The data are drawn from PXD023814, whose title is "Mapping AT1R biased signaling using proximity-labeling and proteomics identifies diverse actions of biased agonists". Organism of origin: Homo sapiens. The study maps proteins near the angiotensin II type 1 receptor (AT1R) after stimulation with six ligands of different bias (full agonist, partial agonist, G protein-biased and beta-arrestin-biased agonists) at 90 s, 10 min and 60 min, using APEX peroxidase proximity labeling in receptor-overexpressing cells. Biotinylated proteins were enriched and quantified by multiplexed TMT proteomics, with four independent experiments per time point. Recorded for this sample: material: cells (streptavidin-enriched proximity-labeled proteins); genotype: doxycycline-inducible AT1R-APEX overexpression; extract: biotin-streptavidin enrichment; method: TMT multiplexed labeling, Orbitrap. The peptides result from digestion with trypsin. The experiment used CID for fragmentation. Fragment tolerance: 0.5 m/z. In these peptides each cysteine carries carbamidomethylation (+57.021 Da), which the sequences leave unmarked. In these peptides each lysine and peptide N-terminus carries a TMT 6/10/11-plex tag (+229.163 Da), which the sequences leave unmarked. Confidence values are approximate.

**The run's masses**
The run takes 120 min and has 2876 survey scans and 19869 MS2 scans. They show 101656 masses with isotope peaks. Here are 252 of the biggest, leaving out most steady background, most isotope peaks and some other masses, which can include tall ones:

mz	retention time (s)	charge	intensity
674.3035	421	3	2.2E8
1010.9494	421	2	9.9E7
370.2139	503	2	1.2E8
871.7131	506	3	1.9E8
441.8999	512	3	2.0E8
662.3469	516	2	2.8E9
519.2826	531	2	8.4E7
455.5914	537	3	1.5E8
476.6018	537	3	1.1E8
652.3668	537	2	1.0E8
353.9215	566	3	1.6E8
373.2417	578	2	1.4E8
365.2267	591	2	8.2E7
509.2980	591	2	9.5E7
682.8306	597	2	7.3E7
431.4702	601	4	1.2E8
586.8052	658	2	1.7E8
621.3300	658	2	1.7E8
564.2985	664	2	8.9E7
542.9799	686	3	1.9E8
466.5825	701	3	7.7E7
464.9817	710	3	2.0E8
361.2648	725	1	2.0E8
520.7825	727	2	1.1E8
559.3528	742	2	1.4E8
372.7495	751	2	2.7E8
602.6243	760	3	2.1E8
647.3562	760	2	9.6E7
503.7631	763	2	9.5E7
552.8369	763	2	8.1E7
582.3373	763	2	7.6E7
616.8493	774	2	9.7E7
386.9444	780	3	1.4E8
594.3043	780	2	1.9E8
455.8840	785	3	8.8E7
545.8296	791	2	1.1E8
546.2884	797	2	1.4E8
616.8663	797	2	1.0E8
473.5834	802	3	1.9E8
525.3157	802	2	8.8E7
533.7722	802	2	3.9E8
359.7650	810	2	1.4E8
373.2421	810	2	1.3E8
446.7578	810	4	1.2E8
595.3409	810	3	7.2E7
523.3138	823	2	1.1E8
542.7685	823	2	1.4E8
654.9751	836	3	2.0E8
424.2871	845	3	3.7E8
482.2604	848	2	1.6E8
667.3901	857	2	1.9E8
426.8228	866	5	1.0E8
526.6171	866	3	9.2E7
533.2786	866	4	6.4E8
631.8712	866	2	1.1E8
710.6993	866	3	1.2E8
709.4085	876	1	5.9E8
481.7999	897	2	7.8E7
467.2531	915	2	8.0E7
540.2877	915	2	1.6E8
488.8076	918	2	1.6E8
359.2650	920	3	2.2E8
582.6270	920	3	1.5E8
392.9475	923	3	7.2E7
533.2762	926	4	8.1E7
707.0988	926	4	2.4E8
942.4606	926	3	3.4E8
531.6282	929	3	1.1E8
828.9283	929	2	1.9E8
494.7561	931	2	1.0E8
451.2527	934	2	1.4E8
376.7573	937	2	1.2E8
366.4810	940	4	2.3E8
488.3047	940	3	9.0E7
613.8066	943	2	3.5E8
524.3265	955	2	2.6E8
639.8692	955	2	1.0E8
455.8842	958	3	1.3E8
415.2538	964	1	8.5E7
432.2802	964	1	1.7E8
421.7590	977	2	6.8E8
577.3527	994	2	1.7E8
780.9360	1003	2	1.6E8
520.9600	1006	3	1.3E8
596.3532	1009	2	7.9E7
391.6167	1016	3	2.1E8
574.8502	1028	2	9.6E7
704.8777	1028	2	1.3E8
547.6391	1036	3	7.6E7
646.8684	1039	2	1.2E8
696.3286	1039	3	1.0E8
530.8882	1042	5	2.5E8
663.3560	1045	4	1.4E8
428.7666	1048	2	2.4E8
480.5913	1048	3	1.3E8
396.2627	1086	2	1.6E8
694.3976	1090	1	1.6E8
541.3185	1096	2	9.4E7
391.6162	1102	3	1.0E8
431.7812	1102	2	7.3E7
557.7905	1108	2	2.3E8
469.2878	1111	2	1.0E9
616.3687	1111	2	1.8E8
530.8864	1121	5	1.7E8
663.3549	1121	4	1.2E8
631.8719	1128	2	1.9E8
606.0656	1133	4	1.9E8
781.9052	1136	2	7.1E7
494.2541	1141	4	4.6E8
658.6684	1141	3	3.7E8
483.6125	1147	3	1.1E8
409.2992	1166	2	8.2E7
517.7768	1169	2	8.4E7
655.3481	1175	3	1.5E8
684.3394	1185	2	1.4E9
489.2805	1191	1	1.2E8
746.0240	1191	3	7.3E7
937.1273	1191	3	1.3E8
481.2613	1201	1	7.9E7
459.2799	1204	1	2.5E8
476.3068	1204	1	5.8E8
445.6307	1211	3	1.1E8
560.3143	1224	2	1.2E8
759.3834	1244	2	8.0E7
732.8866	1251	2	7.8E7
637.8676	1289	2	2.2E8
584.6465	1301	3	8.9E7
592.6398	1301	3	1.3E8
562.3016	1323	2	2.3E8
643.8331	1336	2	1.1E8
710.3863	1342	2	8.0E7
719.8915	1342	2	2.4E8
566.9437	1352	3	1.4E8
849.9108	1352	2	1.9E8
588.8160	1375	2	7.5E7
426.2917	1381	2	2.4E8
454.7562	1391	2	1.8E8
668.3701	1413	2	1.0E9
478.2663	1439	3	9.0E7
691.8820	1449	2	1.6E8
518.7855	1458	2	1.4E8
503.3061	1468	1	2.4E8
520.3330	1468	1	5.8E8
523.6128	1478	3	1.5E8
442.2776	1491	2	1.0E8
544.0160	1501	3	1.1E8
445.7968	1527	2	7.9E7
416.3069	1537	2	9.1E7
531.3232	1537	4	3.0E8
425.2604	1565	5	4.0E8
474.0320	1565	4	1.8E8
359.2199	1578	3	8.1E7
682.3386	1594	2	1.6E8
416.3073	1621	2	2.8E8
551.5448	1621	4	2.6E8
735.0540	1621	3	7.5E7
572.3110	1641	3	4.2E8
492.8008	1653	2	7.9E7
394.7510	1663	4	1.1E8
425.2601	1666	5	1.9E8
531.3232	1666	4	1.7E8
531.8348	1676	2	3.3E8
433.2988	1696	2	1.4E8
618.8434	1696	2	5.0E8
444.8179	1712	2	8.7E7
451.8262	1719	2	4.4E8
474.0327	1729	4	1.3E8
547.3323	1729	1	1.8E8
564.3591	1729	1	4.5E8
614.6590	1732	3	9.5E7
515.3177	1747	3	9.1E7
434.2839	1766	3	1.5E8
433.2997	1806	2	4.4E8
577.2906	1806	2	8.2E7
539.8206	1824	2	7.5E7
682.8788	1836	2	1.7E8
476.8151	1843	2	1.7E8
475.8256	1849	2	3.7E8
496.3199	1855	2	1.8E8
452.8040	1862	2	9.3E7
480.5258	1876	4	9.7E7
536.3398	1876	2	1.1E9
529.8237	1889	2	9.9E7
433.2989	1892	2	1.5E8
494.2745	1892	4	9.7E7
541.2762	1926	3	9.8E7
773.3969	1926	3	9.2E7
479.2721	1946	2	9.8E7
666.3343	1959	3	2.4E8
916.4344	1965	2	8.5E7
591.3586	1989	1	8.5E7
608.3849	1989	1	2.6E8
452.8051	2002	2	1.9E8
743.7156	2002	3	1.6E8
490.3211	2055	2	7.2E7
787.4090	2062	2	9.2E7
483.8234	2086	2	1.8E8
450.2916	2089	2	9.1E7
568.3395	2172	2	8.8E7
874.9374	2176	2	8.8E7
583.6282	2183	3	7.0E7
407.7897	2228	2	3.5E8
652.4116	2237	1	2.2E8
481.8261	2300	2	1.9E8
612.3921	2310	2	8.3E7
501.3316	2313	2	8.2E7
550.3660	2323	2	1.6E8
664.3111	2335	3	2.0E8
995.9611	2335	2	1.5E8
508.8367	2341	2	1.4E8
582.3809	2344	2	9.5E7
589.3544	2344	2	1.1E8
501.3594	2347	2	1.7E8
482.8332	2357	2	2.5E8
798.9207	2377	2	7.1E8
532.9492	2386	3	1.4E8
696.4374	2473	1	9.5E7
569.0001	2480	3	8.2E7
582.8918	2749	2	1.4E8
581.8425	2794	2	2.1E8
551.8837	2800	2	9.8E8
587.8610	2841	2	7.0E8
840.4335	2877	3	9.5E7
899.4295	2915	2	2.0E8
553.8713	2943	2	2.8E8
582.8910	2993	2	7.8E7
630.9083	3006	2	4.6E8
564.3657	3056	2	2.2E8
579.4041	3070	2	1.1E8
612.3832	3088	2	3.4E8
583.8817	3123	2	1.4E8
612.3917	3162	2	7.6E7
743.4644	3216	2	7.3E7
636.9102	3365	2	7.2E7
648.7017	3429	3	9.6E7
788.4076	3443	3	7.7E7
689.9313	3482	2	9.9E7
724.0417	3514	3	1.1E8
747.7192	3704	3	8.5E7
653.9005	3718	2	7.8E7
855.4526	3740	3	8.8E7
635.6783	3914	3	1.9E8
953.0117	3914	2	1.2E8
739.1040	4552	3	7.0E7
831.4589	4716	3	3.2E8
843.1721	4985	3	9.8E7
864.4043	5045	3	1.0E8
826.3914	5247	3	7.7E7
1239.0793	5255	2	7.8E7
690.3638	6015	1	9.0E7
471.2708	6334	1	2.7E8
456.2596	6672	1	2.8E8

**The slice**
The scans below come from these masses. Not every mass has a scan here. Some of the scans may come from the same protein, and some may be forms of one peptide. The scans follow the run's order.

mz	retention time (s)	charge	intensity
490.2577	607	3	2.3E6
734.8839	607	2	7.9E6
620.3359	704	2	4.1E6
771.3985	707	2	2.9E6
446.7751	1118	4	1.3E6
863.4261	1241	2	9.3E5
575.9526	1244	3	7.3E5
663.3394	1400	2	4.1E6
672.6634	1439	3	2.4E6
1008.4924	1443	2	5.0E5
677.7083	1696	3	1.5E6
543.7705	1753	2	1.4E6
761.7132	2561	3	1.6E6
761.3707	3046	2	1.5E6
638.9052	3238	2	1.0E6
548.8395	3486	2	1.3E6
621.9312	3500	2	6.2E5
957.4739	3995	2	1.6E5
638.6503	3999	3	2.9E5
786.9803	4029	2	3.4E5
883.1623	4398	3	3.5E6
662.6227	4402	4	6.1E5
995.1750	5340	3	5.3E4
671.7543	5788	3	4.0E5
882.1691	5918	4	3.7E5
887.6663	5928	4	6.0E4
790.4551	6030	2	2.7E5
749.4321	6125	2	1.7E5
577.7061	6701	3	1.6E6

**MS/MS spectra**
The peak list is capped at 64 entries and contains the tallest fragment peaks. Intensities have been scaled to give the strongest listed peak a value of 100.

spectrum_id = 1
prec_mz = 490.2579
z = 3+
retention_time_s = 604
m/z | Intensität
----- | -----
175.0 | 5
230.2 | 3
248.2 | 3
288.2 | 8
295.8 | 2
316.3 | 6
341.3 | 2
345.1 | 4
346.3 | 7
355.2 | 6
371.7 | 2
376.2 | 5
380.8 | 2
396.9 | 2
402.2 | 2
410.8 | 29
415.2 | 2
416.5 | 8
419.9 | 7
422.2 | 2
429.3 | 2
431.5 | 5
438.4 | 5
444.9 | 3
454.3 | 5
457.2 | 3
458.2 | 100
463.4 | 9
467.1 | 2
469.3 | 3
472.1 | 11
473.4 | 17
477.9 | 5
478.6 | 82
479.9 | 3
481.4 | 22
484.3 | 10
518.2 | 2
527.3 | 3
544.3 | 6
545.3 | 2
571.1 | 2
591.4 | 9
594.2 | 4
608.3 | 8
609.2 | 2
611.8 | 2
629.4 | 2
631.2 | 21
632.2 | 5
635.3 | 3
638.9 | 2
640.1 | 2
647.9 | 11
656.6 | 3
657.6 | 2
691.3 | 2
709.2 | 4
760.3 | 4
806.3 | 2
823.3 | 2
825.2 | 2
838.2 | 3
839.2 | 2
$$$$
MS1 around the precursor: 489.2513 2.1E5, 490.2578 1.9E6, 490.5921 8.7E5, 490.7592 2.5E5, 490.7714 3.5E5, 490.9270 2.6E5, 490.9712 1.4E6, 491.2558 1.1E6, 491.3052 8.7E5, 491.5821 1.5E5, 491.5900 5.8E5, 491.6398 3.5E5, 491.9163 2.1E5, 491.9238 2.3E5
Rank 1: YSQTESQQIR
Match probability: 99%
Source protein: Polyamine-transporting ATPase 13A3 (ATP13A3, Q9H7F0)
Annotation: 175.0 = y1; 288.2 = y2; 316.3 = y5^2+; 380.8 = y6^2+; 410.8 = b5-H2O^2+; 416.5 = y3; 463.4 = b6^2+; 484.3 = prec-H2O^3+; 544.3 = y4; 545.3 = y4 isotope; 591.4 = b8^2+; 608.3 = b3; 609.2 = b3 isotope; 631.2 = y5; 632.2 = y5 isotope; 647.9 = b9^2+; 691.3 = b4-H2O; 709.2 = b4; 760.3 = y6

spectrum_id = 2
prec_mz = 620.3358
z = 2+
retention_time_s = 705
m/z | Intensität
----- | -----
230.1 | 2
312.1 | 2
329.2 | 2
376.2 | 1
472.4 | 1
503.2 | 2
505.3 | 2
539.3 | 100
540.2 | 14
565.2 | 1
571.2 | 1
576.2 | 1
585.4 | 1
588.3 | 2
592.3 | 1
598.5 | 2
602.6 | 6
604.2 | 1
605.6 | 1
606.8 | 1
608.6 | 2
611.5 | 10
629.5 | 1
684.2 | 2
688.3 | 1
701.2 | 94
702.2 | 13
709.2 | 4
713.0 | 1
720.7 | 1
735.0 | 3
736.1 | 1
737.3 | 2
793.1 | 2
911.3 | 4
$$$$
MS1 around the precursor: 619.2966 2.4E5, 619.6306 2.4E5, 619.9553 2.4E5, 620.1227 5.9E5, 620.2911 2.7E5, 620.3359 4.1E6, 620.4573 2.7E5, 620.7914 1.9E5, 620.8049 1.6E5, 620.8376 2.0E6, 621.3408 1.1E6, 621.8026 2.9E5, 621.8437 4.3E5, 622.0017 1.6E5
Rank 1: NQNDPLPGR
Match probability: 30%
Source protein: Cold shock domain-containing protein E1 (CSDE1, O75534), if the peptide is right
Annotation: 329.2 = y3; 539.3 = y5; 540.2 = y5 isotope; 611.5 = prec-H2O^2+; 684.2 = b4-NH3; 701.2 = b4; 702.2 = b4 isotope; 911.3 = b6

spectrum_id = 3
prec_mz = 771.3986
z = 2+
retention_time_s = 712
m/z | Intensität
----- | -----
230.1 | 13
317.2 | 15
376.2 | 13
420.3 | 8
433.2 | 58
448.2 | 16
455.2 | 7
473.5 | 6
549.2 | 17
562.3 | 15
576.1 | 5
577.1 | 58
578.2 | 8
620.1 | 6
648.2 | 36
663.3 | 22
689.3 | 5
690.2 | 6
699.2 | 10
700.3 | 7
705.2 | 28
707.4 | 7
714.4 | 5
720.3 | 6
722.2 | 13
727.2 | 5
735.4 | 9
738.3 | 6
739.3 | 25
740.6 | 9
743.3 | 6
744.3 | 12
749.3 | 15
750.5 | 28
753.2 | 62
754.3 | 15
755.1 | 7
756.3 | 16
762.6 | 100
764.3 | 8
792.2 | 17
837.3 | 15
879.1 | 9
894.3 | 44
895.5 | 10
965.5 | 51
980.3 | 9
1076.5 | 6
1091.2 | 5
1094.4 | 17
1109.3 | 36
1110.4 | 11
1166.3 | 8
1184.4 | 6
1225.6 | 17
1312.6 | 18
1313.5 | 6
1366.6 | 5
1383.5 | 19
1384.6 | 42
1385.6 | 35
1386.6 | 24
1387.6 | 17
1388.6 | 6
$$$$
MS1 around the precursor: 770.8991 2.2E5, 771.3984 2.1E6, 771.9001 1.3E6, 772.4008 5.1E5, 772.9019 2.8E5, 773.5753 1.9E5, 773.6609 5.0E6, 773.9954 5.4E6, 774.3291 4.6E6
Rank 1: SMEAGSSTEGK
Match probability: 99%
Source protein: Solute carrier family 23 member 2 (SLC23A2, Q9UGH3)
Annotation: 317.2 = b1; 376.2 = y1; 420.3 = a2; 433.2 = y2; 448.2 = b2; 549.2 = a3; 562.3 = y3; 577.1 = b3; 578.2 = b3 isotope; 620.1 = a4; 648.2 = b4; 663.3 = y4; 705.2 = b5; 750.5 = y5; 762.6 = prec-H2O^2+; 764.3 = a6; 792.2 = b6; 837.3 = y6; 894.3 = y7; 895.5 = y7 isotope; 965.5 = y8; 980.3 = b8; 1076.5 = y9-H2O; 1091.2 = b9-H2O; 1094.4 = y9; 1109.3 = b9; 1110.4 = b9 isotope; 1166.3 = b10; 1225.6 = y10

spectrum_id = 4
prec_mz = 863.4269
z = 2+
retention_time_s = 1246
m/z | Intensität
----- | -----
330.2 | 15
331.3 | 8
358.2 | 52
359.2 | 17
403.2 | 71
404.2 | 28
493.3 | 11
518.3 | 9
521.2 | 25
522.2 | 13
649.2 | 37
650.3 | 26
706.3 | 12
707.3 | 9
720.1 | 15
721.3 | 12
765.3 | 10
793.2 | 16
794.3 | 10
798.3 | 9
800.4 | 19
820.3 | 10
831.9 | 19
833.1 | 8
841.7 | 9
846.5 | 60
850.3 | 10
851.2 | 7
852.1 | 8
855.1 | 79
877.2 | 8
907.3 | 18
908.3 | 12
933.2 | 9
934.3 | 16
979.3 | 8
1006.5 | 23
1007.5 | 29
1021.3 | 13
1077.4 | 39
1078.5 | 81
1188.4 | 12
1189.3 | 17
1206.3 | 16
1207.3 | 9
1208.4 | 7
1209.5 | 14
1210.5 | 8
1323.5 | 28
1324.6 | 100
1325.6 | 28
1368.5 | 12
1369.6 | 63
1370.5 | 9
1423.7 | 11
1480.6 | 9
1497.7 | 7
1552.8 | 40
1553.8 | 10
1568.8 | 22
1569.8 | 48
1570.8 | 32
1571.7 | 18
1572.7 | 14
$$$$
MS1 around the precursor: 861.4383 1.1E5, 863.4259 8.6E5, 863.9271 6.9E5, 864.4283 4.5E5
Rank 1: QYQGSGGVAMDVER
Match probability: 99%
Source protein: Transmembrane protein 222 (TMEM222, Q9H0R3)
Annotation: 330.2 = a1; 358.2 = b1; 359.2 = b1 isotope; 403.2 = y3; 493.3 = a2; 518.3 = y4; 521.2 = b2; 649.2 = y5 or b3; 706.3 = b4; 720.1 = y6; 765.3 = a5; 793.2 = b5; 794.3 = b5 isotope; 833.1 = b6-NH3; 850.3 = b6; 851.2 = b6 isotope; 907.3 = b7; 908.3 = b7 isotope; 933.2 = y9; 1006.5 = b8; 1077.4 = y11; 1188.4 = y12-NH3; 1323.5 = b11; 1368.5 = y13

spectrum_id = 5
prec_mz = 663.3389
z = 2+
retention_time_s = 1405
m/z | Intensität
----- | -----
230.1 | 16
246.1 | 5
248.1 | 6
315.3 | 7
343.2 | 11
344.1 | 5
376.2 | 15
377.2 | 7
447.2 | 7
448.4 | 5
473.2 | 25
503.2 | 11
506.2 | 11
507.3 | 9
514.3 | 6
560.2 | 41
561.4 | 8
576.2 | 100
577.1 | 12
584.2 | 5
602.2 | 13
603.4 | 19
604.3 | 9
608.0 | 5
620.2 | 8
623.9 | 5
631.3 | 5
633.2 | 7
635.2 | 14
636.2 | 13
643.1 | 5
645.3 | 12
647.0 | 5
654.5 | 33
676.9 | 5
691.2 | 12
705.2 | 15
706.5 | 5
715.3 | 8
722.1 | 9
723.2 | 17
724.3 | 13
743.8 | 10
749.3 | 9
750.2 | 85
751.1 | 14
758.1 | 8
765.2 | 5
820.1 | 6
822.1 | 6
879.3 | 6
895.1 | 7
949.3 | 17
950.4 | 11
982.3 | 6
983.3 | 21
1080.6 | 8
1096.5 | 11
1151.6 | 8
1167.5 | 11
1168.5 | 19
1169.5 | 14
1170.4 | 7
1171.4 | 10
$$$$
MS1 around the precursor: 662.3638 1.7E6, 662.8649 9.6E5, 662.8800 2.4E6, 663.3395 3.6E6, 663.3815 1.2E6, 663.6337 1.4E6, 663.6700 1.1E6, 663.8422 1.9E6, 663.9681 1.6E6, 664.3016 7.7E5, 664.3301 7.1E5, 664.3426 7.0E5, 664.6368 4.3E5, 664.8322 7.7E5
Rank 1: LYEDAQMAR
Match probability: 99%
Source protein: Rap guanine nucleotide exchange factor 6 (RAPGEF6, Q8TEU7) (or a close relative)
Annotation: 246.1 = y2; 315.3 = a1; 343.2 = b1; 506.2 = b2; 576.2 = y5; 577.1 = y5 isotope; 635.2 = b3; 654.5 = prec-H2O^2+; 691.2 = y6; 750.2 = b4; 751.1 = b4 isotope; 820.1 = y7; 949.3 = b6; 950.4 = b6 isotope; 983.3 = y8; 1151.6 = b8

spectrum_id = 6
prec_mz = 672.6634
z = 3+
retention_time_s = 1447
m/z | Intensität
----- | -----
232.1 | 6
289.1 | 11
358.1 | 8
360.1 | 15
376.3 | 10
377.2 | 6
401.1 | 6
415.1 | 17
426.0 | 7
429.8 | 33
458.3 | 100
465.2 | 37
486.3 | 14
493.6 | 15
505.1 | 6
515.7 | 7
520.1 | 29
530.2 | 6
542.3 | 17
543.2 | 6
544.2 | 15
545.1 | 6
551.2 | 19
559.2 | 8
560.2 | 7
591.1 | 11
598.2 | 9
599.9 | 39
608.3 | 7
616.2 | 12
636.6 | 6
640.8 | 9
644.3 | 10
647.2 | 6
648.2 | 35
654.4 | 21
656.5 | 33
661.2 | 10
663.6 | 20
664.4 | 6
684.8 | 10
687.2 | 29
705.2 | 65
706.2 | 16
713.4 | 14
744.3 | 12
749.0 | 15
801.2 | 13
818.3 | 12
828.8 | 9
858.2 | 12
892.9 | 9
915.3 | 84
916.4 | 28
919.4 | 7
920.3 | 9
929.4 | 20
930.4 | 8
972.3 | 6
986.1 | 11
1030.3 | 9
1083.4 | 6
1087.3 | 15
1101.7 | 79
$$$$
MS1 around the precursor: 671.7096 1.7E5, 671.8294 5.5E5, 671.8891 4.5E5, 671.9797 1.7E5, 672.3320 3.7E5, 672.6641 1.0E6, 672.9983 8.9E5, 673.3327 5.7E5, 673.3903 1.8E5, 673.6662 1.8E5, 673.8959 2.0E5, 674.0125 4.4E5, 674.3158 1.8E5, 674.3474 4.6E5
Rank 1: VESAAGGGAGDPLGGACAGGR
Match probability: 99%
Source protein: SH2 domain-containing adapter protein B (SHB, Q15464)
Annotation: 232.1 = y2; 289.1 = y3; 360.1 = y4; 429.8 = b8^2+; 458.3 = y10^2+ or b2; 465.2 = b9^2+; 493.6 = b10^2+; 515.7 = y11^2+; 520.1 = y5; 542.3 = b11-H2O^2+; 544.2 = y12^2+; 551.2 = b11^2+; 591.1 = y6; 598.2 = b4-H2O; 599.9 = b12^2+; 608.3 = y14^2+; 616.2 = b4; 636.6 = y15^2+; 647.2 = b13-H2O^2+; 648.2 = y7; 656.5 = b13^2+; 684.8 = b14^2+; 687.2 = b5 or y8-H2O; 705.2 = y8; 706.2 = y8 isotope; 713.4 = b15^2+; 744.3 = b6; 749.0 = b16^2+; 818.3 = y9; 828.8 = b17^2+; 858.2 = b8; 892.9 = b19^2+; 915.3 = y10; 916.4 = y10 isotope; 929.4 = b9; 930.4 = b9 isotope; 1030.3 = y11; 1083.4 = b11-H2O; 1087.3 = y12

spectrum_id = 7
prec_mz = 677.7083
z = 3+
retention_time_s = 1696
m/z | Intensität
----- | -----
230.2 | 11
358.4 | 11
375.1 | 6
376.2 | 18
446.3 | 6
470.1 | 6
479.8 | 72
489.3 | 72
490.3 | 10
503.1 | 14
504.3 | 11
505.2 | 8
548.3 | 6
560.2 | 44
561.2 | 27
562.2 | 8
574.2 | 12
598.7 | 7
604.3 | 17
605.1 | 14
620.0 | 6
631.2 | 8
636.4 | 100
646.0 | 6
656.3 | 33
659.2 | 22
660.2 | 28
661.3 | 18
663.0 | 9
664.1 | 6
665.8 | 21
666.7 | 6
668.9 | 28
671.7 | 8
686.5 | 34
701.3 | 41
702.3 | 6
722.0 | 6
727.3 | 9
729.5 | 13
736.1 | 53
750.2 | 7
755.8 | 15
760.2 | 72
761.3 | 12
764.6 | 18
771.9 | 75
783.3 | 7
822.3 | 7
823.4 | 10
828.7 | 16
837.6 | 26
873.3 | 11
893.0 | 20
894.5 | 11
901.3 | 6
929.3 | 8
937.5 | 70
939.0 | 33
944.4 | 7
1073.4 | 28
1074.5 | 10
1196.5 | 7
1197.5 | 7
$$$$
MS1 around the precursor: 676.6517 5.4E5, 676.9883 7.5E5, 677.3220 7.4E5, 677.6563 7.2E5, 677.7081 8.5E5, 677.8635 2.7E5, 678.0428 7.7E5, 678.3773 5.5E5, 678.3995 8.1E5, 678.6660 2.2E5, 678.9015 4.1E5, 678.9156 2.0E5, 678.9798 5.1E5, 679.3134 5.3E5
Rank 1: QSEADLAETRPDLK
Match probability: 99%
Source protein: Layilin (LAYN, Q6UX15)
Annotation: 376.2 = y1; 479.8 = y6^2+; 489.3 = y2; 490.3 = y2 isotope; 574.2 = b3; 604.3 = y3; 636.4 = y9^2+; 665.8 = b10^2+; 671.7 = prec-H2O^3+; 701.3 = y4; 702.3 = y4 isotope; 729.5 = y11^2+; 760.2 = b5; 761.3 = b5 isotope; 771.9 = b12^2+; 837.6 = y13^2+; 873.3 = b6; 944.4 = b7; 1073.4 = b8; 1074.5 = b8 isotope

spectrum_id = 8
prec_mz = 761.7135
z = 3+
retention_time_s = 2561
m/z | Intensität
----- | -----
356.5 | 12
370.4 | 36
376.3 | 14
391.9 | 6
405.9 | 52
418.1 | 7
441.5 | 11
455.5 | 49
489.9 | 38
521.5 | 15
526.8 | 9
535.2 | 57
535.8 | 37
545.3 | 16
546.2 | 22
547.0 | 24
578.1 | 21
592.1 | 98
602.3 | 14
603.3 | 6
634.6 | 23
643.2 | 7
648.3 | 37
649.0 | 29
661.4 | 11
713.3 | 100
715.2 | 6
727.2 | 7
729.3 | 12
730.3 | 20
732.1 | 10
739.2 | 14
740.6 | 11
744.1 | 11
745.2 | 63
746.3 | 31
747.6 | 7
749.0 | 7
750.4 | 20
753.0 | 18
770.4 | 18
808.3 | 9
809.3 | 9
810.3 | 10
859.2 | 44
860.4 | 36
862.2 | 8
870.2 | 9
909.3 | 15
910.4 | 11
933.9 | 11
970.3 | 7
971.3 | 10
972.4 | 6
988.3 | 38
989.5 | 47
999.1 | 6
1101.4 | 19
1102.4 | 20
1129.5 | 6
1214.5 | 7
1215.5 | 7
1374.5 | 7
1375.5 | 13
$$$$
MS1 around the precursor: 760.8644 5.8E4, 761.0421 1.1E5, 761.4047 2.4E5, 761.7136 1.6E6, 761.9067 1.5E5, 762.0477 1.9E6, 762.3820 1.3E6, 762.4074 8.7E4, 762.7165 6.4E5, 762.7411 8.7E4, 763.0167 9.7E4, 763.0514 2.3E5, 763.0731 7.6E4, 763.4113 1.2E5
Rank 1: LSN[+0.9840]GHAVCLIENPTEENR
Match probability: 95%
Source protein: Polyamine-transporting ATPase 13A3 (ATP13A3, Q9H7F0)
Annotation: 370.4 = b5^2+; 405.9 = b6^2+; 418.1 = y3; 455.5 = b7^2+; 535.2 = b8^2+; 545.3 = b3; 547.0 = y4; 592.1 = b9^2+; 602.3 = b4; 603.3 = b4 isotope; 648.3 = b10^2+ or y5; 713.3 = b11^2+; 727.2 = y6-H2O; 739.2 = b5; 745.2 = y6; 746.3 = y6 isotope; 770.4 = b12^2+; 810.3 = b6; 859.2 = y7; 870.2 = y15^2+; 909.3 = b7; 910.4 = b7 isotope; 933.9 = b15^2+; 970.3 = y8-H2O; 971.3 = y8-NH3 or y17^2+; 988.3 = y8; 1101.4 = y9; 1214.5 = y10; 1374.5 = y11

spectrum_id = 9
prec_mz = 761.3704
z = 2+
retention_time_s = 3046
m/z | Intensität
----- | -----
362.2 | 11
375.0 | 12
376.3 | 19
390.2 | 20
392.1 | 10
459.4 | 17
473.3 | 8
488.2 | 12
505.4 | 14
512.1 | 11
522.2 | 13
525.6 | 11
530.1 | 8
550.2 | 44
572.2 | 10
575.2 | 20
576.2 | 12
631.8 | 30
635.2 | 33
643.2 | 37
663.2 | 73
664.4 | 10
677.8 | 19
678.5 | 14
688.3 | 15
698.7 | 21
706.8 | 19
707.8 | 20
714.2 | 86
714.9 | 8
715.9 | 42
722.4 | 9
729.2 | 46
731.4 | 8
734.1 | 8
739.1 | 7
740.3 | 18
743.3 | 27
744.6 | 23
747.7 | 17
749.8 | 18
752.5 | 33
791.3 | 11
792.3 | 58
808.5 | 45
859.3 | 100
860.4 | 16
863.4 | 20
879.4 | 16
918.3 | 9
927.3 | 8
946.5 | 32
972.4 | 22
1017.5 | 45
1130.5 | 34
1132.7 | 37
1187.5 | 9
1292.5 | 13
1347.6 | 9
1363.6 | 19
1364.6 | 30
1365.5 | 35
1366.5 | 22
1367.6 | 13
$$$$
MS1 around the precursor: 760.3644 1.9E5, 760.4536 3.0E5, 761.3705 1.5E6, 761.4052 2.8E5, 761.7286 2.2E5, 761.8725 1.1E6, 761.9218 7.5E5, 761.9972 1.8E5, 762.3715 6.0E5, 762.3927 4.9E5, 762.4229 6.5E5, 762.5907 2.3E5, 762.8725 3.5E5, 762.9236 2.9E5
Rank 1: CCLPWALGCR
Match probability: 99%
Source protein: Polyamine-transporting ATPase 13A3 (ATP13A3, Q9H7F0)
Annotation: 362.2 = a1; 375.0 = y3-NH3; 390.2 = b1; 392.1 = y3; 488.2 = y4-NH3; 505.4 = y4; 522.2 = a2; 550.2 = b2; 635.2 = a3; 663.2 = b3; 664.4 = b3 isotope; 752.5 = prec-H2O^2+; 859.3 = y7; 860.4 = y7 isotope; 946.5 = b5; 972.4 = y8; 1017.5 = b6; 1130.5 = b7; 1132.7 = y9; 1187.5 = b8; 1347.6 = b9

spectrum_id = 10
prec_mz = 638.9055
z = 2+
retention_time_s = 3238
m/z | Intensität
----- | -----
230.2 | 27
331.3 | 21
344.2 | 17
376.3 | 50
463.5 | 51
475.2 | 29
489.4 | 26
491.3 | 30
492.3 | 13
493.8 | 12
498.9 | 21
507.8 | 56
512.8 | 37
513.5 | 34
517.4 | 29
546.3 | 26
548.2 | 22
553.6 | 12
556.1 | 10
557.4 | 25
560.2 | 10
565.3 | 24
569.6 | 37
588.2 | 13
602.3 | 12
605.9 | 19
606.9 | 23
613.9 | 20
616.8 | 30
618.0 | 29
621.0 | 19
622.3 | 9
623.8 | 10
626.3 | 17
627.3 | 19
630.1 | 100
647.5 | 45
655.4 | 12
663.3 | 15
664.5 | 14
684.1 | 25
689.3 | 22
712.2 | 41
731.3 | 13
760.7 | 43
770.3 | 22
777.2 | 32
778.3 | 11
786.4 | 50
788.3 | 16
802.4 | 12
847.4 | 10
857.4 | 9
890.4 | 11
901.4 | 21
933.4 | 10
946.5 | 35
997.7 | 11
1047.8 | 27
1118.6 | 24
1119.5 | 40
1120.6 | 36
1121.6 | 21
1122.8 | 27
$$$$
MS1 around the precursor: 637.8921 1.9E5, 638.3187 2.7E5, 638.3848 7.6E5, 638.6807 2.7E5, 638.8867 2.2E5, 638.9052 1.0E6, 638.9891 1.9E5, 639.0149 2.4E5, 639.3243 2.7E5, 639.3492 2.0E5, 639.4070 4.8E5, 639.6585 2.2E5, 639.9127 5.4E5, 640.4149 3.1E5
Rank 1: TWITGLK
Match probability: 99%
Source protein: 1-phosphatidylinositol 4,5-bisphosphate phosphodiesterase eta-1 (PLCH1, Q4KWH8)
Annotation: 331.3 = b1; 376.3 = y1; 489.4 = y2 or a2; 517.4 = b2; 546.3 = y3; 602.3 = a3; 630.1 = prec-H2O^2+; 647.5 = y4; 731.3 = b4; 760.7 = y5; 788.3 = b5; 901.4 = b6; 946.5 = y6

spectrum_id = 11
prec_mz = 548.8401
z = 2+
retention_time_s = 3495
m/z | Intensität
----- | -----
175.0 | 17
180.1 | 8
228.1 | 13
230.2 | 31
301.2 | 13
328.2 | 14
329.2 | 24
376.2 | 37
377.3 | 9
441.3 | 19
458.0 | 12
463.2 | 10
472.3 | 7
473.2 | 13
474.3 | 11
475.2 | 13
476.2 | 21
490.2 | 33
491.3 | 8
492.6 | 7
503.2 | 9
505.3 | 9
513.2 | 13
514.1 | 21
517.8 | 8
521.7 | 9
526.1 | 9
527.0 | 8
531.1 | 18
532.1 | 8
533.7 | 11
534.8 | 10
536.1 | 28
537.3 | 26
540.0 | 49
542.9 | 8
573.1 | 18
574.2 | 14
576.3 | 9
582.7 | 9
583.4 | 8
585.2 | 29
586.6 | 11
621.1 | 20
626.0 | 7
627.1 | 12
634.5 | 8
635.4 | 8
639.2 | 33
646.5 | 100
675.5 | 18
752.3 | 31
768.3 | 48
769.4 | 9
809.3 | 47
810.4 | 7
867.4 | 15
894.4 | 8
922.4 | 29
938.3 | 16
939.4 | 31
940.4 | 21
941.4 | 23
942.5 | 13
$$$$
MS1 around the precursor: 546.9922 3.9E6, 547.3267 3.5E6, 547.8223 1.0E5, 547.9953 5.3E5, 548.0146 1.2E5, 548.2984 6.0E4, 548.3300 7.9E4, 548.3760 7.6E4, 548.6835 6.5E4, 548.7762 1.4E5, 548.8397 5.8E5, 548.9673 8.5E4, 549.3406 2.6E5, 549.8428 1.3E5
Rank 1: VFYIGLR
Match probability: 99%
Source protein: PITH domain-containing protein 1 (PITHD1, Q9GZP4)
Annotation: 175.0 = y1; 301.2 = a1; 329.2 = b1; 458.0 = y4 or b2-H2O; 476.2 = b2; 540.0 = prec-H2O^2+; 639.2 = b3; 752.3 = b4; 768.3 = y6; 769.4 = y6 isotope; 809.3 = b5; 810.4 = b5 isotope; 894.4 = a6; 922.4 = b6

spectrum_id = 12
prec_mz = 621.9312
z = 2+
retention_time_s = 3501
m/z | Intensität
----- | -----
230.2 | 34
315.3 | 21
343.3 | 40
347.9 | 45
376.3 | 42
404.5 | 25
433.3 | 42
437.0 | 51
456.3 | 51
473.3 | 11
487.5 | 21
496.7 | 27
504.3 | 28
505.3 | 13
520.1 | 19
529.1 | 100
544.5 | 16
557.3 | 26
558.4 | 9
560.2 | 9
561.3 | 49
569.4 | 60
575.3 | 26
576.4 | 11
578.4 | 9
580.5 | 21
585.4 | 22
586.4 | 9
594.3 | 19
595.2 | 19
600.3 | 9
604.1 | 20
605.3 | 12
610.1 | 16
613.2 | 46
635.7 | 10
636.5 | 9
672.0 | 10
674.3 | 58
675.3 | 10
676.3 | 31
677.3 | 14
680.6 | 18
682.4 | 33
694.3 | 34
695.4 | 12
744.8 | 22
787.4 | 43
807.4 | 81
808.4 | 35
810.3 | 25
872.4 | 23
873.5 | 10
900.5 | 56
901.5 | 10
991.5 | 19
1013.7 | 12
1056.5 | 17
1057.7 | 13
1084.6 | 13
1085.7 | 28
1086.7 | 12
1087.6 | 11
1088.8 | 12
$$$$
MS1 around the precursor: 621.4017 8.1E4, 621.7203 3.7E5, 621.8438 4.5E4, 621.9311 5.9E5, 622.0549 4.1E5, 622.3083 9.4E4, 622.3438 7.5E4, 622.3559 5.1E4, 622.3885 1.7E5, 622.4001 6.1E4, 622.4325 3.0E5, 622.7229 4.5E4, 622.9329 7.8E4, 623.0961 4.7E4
Rank 1: ILILQGK
Match probability: 99%
Source protein: Metal transporter CNNM4 (CNNM4, Q6P4Q7)
Annotation: 315.3 = a1; 343.3 = b1; 376.3 = y1; 433.3 = y2; 456.3 = b2; 561.3 = y3; 569.4 = b3; 613.2 = prec-H2O^2+; 674.3 = y4; 675.3 = y4 isotope; 682.4 = b4; 787.4 = y5; 810.3 = b5; 900.5 = y6; 901.5 = y6 isotope

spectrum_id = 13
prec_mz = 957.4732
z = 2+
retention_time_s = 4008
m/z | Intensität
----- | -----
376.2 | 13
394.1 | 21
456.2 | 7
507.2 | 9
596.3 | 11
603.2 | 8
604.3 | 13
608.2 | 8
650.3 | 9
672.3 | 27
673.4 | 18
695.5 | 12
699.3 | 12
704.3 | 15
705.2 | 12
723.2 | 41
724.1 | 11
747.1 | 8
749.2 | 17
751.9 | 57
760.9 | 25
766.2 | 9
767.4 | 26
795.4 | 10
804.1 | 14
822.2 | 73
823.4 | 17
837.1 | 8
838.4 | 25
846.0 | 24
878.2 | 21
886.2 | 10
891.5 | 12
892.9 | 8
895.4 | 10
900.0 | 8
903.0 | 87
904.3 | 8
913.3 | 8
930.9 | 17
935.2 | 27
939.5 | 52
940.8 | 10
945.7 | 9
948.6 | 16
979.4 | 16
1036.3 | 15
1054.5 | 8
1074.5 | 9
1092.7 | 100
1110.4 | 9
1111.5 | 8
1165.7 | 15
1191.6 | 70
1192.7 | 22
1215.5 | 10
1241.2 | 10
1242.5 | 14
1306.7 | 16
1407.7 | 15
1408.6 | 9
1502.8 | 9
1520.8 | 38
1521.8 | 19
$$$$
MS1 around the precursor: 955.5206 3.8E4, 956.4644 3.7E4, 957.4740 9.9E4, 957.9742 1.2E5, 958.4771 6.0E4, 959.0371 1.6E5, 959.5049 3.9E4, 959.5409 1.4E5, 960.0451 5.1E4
Rank 1: EYQVETIVDTLCTN
Match probability: 99%
Source protein: Cullin-associated NEDD8-dissociated protein 1 (CAND1, Q86VP6) (or a close relative)
Annotation: 394.1 = y3; 507.2 = y4; 608.2 = y5; 650.3 = b3; 723.2 = y6; 724.1 = y6 isotope; 749.2 = b4; 822.2 = y7; 823.4 = y7 isotope; 878.2 = b5; 935.2 = y8; 948.6 = prec-H2O^2+; 979.4 = b6; 1036.3 = y9; 1074.5 = b7-H2O; 1092.7 = b7; 1165.7 = y10; 1191.6 = b8; 1192.7 = b8 isotope; 1306.7 = b9; 1407.7 = b10; 1408.6 = b10 isotope; 1502.8 = b11-H2O; 1520.8 = b11; 1521.8 = b11 isotope

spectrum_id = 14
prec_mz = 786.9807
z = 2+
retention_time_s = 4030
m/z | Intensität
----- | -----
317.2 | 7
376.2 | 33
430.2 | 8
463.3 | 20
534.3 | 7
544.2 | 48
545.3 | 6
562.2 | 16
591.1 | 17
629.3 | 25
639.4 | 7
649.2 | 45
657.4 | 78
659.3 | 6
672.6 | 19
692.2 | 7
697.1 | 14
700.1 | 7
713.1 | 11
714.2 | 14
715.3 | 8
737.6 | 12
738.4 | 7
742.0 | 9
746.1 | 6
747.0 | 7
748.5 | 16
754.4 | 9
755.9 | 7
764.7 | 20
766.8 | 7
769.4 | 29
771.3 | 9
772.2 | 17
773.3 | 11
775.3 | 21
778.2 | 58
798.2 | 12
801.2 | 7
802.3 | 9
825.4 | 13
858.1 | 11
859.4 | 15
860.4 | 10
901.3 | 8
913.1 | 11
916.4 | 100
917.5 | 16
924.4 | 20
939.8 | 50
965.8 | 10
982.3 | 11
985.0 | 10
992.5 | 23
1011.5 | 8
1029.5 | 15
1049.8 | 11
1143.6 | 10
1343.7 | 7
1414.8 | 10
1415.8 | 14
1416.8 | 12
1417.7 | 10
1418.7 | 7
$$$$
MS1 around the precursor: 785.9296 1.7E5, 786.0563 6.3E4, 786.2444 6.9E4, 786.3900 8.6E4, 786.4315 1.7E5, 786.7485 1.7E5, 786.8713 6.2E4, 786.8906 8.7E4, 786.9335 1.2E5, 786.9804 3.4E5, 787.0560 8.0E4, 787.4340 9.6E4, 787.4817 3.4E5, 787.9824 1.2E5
Rank 1: SLNLPAVSWK
Match probability: 99%
Source protein: Catenin alpha-1 (CTNNA1, P35221)
Annotation: 317.2 = b1; 376.2 = y1; 430.2 = b2; 544.2 = b3; 562.2 = y2; 629.3 = a4; 639.4 = b4-H2O; 649.2 = y3; 657.4 = b4; 748.5 = y4; 754.4 = b5; 778.2 = prec-H2O^2+; 802.3 = y5-NH3; 825.4 = b6; 916.4 = y6; 917.5 = y6 isotope; 924.4 = b7; 1029.5 = y7; 1143.6 = y8

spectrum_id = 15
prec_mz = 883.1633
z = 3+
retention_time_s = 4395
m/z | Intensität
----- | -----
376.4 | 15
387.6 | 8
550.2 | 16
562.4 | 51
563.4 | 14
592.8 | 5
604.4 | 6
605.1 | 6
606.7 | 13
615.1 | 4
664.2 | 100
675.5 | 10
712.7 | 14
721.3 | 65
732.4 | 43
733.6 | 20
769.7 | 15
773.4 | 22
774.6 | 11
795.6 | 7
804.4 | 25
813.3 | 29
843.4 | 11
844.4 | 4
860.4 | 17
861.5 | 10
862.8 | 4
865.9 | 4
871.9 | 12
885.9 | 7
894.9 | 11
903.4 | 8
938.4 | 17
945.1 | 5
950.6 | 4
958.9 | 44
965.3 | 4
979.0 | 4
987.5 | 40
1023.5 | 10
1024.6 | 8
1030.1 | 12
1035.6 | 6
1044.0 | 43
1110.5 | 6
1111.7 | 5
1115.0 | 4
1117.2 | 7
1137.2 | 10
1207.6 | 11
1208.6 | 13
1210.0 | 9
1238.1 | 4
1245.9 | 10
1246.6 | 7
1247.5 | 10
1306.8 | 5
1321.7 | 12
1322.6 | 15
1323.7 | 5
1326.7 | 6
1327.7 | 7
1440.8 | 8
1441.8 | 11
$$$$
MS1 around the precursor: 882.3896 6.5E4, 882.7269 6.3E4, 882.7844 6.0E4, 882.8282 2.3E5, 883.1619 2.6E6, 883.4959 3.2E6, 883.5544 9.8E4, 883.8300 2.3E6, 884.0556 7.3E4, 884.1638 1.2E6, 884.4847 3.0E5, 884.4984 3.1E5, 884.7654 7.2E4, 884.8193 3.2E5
Rank 1: WKPPMIDNPSYQGIWK
Match probability: 99%
Source protein: Calnexin (CANX, P27824)
Annotation: 376.4 = y1; 562.4 = y2; 563.4 = y2 isotope; 604.4 = y8^2+; 664.2 = b7^2+; 675.5 = y3; 721.3 = b8^2+; 732.4 = y4; 733.6 = y4 isotope; 769.7 = b9^2+; 773.4 = b2; 804.4 = b10-NH3^2+ or b10-H2O^2+; 813.3 = b10^2+; 843.4 = y5-NH3; 844.4 = y5-NH3 isotope; 860.4 = y5; 861.5 = y5 isotope; 894.9 = b11^2+; 938.4 = y14^2+; 950.6 = b4-NH3; 958.9 = b12^2+; 987.5 = b13^2+; 1023.5 = y6; 1044.0 = b14^2+; 1110.5 = y7; 1207.6 = y8; 1321.7 = y9; 1326.7 = b7; 1440.8 = b8

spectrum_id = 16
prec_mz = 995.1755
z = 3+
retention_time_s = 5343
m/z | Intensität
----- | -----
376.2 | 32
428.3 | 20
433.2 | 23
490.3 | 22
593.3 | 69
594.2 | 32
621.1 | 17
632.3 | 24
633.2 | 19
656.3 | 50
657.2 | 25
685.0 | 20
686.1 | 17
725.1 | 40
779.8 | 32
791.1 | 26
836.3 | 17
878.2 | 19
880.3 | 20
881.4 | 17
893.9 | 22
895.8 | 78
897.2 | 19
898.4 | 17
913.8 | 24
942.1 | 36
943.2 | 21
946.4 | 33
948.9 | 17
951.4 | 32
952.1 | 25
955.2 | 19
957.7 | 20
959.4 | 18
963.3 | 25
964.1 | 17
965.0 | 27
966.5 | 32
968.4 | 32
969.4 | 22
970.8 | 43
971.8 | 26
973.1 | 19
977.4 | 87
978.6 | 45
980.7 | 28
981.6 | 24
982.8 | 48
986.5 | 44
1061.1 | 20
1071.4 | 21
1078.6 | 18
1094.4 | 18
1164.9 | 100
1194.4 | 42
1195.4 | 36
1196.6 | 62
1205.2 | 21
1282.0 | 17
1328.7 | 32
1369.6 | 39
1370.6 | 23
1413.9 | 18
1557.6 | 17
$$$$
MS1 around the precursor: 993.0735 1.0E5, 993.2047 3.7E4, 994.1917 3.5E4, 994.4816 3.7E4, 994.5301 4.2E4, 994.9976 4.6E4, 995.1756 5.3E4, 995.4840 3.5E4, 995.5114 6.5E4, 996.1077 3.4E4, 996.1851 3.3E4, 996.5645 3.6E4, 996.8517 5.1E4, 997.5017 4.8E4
Rank 1: VVLDGEEVQIDILDTAGQEDYAAIR plus a sodium ion in place of a proton (+21.982 Da), site not determined
Match probability: 40%
Source protein: Ras-related protein Ral-A (RALA, P11233) (or a close relative), if the peptide is right
Annotation: 428.3 = b2; 593.3 = y5; 594.2 = y5 isotope; 656.3 = b4; 657.2 = b4 isotope; 779.8 = y14^2+; 893.9 = y16^2+; 895.8 = b14^2+; 946.4 = b15^2+; 957.7 = y17^2+; 1071.4 = y19^2+; 1164.9 = y21^2+; 1194.4 = y11; 1195.4 = y11 isotope; 1196.6 = b20^2+; 1557.6 = y14

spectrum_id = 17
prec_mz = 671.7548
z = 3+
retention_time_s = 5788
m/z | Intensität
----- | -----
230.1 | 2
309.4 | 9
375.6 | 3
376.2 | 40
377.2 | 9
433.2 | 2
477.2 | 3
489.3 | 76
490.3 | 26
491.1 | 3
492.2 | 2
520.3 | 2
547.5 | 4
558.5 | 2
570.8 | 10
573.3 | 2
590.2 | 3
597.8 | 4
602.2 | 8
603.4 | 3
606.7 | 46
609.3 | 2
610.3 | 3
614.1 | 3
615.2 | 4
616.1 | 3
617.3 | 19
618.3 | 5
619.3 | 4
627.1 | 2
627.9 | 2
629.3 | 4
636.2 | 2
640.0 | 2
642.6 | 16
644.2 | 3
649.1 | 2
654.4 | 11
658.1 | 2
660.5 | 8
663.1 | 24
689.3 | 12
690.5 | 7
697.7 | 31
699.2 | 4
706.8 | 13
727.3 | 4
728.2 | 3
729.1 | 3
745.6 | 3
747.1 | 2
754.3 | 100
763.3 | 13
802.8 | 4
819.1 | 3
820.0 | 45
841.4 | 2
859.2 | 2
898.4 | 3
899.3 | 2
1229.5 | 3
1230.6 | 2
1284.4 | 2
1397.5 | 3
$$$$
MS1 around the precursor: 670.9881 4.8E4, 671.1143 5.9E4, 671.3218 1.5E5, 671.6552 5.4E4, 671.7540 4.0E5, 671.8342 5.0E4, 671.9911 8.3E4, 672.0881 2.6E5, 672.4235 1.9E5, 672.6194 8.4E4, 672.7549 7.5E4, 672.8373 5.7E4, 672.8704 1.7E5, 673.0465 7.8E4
Rank 1: ITNININQALSILK
Match probability: 99%
Source protein: Kinetochore-associated protein 1 (KNTC1, P50748)
Annotation: 376.2 = y1; 377.2 = y1 isotope; 489.3 = y2; 490.3 = y2 isotope; 570.8 = b8^2+; 602.2 = y3; 603.4 = y3 isotope; 606.7 = b9^2+; 663.1 = b10^2+ or y10-H2O^2+; 689.3 = y4; 697.7 = b11-H2O^2+; 706.8 = b11^2+; 754.3 = b12-H2O^2+; 763.3 = b12^2+; 898.4 = b6; 899.3 = b6 isotope

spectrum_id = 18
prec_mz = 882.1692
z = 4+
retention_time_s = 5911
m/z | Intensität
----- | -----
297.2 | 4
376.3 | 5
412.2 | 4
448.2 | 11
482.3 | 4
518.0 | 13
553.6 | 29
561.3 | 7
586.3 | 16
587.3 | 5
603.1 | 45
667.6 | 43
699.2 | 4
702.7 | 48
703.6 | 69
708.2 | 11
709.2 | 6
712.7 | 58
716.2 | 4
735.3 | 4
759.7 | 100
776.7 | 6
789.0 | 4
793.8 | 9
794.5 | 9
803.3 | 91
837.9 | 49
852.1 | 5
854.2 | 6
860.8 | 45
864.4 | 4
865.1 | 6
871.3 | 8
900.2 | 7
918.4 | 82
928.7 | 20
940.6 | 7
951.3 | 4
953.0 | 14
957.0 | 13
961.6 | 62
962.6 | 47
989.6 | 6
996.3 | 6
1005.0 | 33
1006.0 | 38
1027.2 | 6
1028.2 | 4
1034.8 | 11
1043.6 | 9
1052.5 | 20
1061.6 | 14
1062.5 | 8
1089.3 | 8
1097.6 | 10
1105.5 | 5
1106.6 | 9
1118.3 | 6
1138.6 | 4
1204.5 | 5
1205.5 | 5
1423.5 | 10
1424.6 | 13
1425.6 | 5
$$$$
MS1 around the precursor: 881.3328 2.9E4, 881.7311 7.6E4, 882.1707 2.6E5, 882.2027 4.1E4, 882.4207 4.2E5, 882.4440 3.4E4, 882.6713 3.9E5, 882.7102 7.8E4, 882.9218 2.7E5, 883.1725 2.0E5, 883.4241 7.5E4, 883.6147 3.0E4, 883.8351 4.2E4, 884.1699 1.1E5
Rank 1: FTEQVEAAVEALSSDPAQPMDENEFIDASR
Match probability: 99%
Source protein: Catenin alpha-1 (CTNNA1, P35221)
Annotation: 448.2 = y4; 518.0 = b7^2+; 553.6 = b8^2+; 561.3 = y5; 667.6 = b10^2+; 708.2 = y6; 709.2 = y6 isotope; 735.3 = b4; 860.8 = y15^2+; 918.4 = y16^2+; 951.3 = y8; 961.6 = y17^2+; 1005.0 = y18^2+; 1034.8 = b7; 1052.5 = b18^2+ or y19-H2O^2+; 1061.6 = y19^2+; 1105.5 = b8; 1204.5 = b9; 1423.5 = y12

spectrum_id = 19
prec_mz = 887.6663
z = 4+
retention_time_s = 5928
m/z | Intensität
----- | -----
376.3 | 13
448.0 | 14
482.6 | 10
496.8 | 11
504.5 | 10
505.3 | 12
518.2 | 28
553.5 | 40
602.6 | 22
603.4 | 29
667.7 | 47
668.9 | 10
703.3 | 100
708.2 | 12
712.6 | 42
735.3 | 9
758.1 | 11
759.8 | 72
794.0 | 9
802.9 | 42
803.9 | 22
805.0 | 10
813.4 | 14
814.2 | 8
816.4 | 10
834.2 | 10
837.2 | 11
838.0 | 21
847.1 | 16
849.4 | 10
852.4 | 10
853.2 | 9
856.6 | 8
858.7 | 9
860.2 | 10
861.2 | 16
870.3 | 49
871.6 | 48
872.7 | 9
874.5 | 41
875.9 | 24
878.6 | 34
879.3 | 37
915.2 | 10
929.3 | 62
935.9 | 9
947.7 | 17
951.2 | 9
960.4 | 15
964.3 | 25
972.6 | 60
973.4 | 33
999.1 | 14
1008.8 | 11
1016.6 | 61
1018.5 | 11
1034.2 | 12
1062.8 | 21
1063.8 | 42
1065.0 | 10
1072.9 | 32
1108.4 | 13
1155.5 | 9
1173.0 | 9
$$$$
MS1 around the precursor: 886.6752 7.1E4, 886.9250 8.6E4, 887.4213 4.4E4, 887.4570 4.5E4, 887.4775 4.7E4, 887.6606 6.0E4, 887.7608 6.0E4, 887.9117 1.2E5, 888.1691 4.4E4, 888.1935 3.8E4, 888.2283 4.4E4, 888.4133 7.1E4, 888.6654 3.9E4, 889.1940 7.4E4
Rank 1: FTEQVEAAVEALSSDPAQPMDENEFIDASR and a sodium ion in place of a proton (+21.982 Da), position not fixed by the fragments
Match probability: 40%
Source protein: Catenin alpha-1 (CTNNA1, P35221), if the peptide is right
Annotation: 448.0 = y4; 708.2 = y6; 712.6 = y12^2+; 735.3 = b4; 816.4 = b5-H2O; 837.2 = y7; 860.2 = y15^2+; 915.2 = b15^2+; 929.3 = y16^2+; 972.6 = y17^2+; 999.1 = b17^2+; 1072.9 = y19^2+; 1108.4 = y20^2+; 1173.0 = y21^2+

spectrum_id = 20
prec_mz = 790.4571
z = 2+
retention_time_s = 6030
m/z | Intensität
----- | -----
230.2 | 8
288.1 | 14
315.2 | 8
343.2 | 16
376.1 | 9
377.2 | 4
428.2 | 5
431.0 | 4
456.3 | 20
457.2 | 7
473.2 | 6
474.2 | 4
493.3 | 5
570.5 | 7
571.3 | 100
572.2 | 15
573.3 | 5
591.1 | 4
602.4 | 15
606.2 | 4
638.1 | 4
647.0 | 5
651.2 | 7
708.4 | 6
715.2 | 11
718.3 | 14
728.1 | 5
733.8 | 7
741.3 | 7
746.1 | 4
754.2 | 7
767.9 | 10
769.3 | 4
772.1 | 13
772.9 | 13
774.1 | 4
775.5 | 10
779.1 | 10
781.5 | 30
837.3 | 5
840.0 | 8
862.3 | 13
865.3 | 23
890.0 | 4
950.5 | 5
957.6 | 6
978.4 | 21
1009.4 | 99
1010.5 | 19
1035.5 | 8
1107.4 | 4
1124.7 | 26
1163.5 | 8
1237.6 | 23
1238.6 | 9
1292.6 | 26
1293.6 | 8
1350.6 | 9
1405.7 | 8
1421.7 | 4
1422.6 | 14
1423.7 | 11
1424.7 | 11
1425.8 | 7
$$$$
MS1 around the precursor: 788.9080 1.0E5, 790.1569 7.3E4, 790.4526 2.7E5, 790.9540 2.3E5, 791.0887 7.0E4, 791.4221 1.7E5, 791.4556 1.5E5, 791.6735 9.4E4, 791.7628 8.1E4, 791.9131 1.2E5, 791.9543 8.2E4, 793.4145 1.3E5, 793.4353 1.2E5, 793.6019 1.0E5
Rank 1: LLDFFLGQEIR
Match probability: 99%
Source protein: Metal transporter CNNM4 (CNNM4, Q6P4Q7)
Annotation: 288.1 = y2; 315.2 = a1; 343.2 = b1; 428.2 = a2; 456.3 = b2; 457.2 = b2 isotope; 571.3 = b3; 572.2 = b3 isotope; 602.4 = y5; 715.2 = y6; 718.3 = b4; 781.5 = prec-H2O^2+; 837.3 = a5; 862.3 = y7; 865.3 = b5; 950.5 = a6; 978.4 = b6; 1009.4 = y8; 1010.5 = y8 isotope; 1035.5 = b7; 1107.4 = y9-NH3; 1124.7 = y9; 1163.5 = b8; 1237.6 = y10; 1238.6 = y10 isotope; 1292.6 = b9; 1293.6 = b9 isotope; 1405.7 = b10

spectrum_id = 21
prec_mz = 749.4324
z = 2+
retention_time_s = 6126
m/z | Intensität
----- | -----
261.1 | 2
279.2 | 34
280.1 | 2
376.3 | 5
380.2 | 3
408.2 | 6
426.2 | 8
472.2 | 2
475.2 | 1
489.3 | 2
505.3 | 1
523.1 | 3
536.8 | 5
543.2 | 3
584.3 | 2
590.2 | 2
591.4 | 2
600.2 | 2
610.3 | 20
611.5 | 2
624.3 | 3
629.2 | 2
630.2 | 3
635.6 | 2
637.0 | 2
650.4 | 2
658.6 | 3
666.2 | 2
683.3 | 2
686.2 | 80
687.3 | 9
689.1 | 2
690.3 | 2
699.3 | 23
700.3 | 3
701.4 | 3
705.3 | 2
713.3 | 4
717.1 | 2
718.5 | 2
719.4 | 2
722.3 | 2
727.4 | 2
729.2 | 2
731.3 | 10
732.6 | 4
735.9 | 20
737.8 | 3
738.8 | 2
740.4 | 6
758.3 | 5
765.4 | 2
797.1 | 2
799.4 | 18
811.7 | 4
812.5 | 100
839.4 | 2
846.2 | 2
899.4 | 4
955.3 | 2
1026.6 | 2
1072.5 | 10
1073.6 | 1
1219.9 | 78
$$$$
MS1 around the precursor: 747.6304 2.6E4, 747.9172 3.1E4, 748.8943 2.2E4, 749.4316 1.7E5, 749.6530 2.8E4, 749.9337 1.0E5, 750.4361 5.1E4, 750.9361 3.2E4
Rank 1: SIIGVIPYFPY
Match probability: 99%
Source protein: Phosphoribosyl pyrophosphate synthase-associated protein 2 (PRPSAP2, O60256)
Annotation: 261.1 = y2-H2O; 279.2 = y2; 408.2 = y3-H2O; 426.2 = y3; 543.2 = b3; 600.2 = b4; 686.2 = y5; 687.3 = y5 isotope; 699.3 = b5; 700.3 = b5 isotope; 740.4 = prec-H2O^2+; 799.4 = y6; 812.5 = b6; 1072.5 = b8; 1073.6 = b8 isotope; 1219.9 = b9

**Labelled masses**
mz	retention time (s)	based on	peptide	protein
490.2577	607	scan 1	YSQTESQQIR	ATP13A3
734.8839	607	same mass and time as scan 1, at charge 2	YSQTESQQIR	ATP13A3
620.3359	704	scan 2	NQNDPLPGR (only a guess)	CSDE1, if the peptide is right
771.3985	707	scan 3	SMEAGSSTEGK	SLC23A2
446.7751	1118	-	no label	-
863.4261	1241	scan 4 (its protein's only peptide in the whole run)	QYQGSGGVAMDVER	TMEM222 (rests on one peptide)
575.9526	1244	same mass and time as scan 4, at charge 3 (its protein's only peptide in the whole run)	QYQGSGGVAMDVER	TMEM222 (rests on one peptide)
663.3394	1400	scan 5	LYEDAQMAR	RAPGEF6 (or a close relative)
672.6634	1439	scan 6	VESAAGGGAGDPLGGACAGGR	SHB
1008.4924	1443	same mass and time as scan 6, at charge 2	VESAAGGGAGDPLGGACAGGR	SHB
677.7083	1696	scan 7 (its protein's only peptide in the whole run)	QSEADLAETRPDLK	LAYN (rests on one peptide)
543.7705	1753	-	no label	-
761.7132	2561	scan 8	LSN[+0.9840]GHAVCLIENPTEENR	ATP13A3
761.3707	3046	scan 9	CCLPWALGCR	ATP13A3
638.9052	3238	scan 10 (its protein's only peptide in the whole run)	TWITGLK	PLCH1 (rests on one peptide)
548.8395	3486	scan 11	VFYIGLR	PITHD1
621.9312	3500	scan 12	ILILQGK	CNNM4
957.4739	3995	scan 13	EYQVETIVDTLCTN	CAND1 (or a close relative)
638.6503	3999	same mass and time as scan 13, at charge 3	EYQVETIVDTLCTN	CAND1 (or a close relative)
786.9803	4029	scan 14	SLNLPAVSWK	CTNNA1
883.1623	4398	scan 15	WKPPMIDNPSYQGIWK	CANX
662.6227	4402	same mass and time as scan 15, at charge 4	WKPPMIDNPSYQGIWK	CANX
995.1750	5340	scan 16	VVLDGEEVQIDILDTAGQEDYAAIR with a sodium ion in place of a proton (+21.982 Da); the site is not settled (only a guess)	RALA (or a close relative), if the peptide is right
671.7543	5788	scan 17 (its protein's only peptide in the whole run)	ITNININQALSILK	KNTC1 (rests on one peptide)
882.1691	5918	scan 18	FTEQVEAAVEALSSDPAQPMDENEFIDASR	CTNNA1
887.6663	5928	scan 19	FTEQVEAAVEALSSDPAQPMDENEFIDASR with a sodium ion in place of a proton (+21.982 Da) (unlocalised) (only a guess)	CTNNA1, if the peptide is right
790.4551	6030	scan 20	LLDFFLGQEIR	CNNM4
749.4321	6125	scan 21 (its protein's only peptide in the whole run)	SIIGVIPYFPY	PRPSAP2 (rests on one peptide)
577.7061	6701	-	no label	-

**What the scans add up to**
- Scans 1, 8 and 9: 3 peptides of Polyamine-transporting ATPase 13A3 (ATP13A3, Q9H7F0). These scans cover residues 106-123, 129-138 and 1170-1179 of its 1226 residues.
- Scans 12 and 20: 2 peptides of Metal transporter CNNM4 (CNNM4, Q6P4Q7). These scans cover residues 323-333 and 613-619 of its 775 residues.
- Scans 14 and 18: 2 peptides of Catenin alpha-1 (CTNNA1, P35221). These scans cover residues 587-616 and 851-860 of its 906 residues. Scan 19 may belong here too.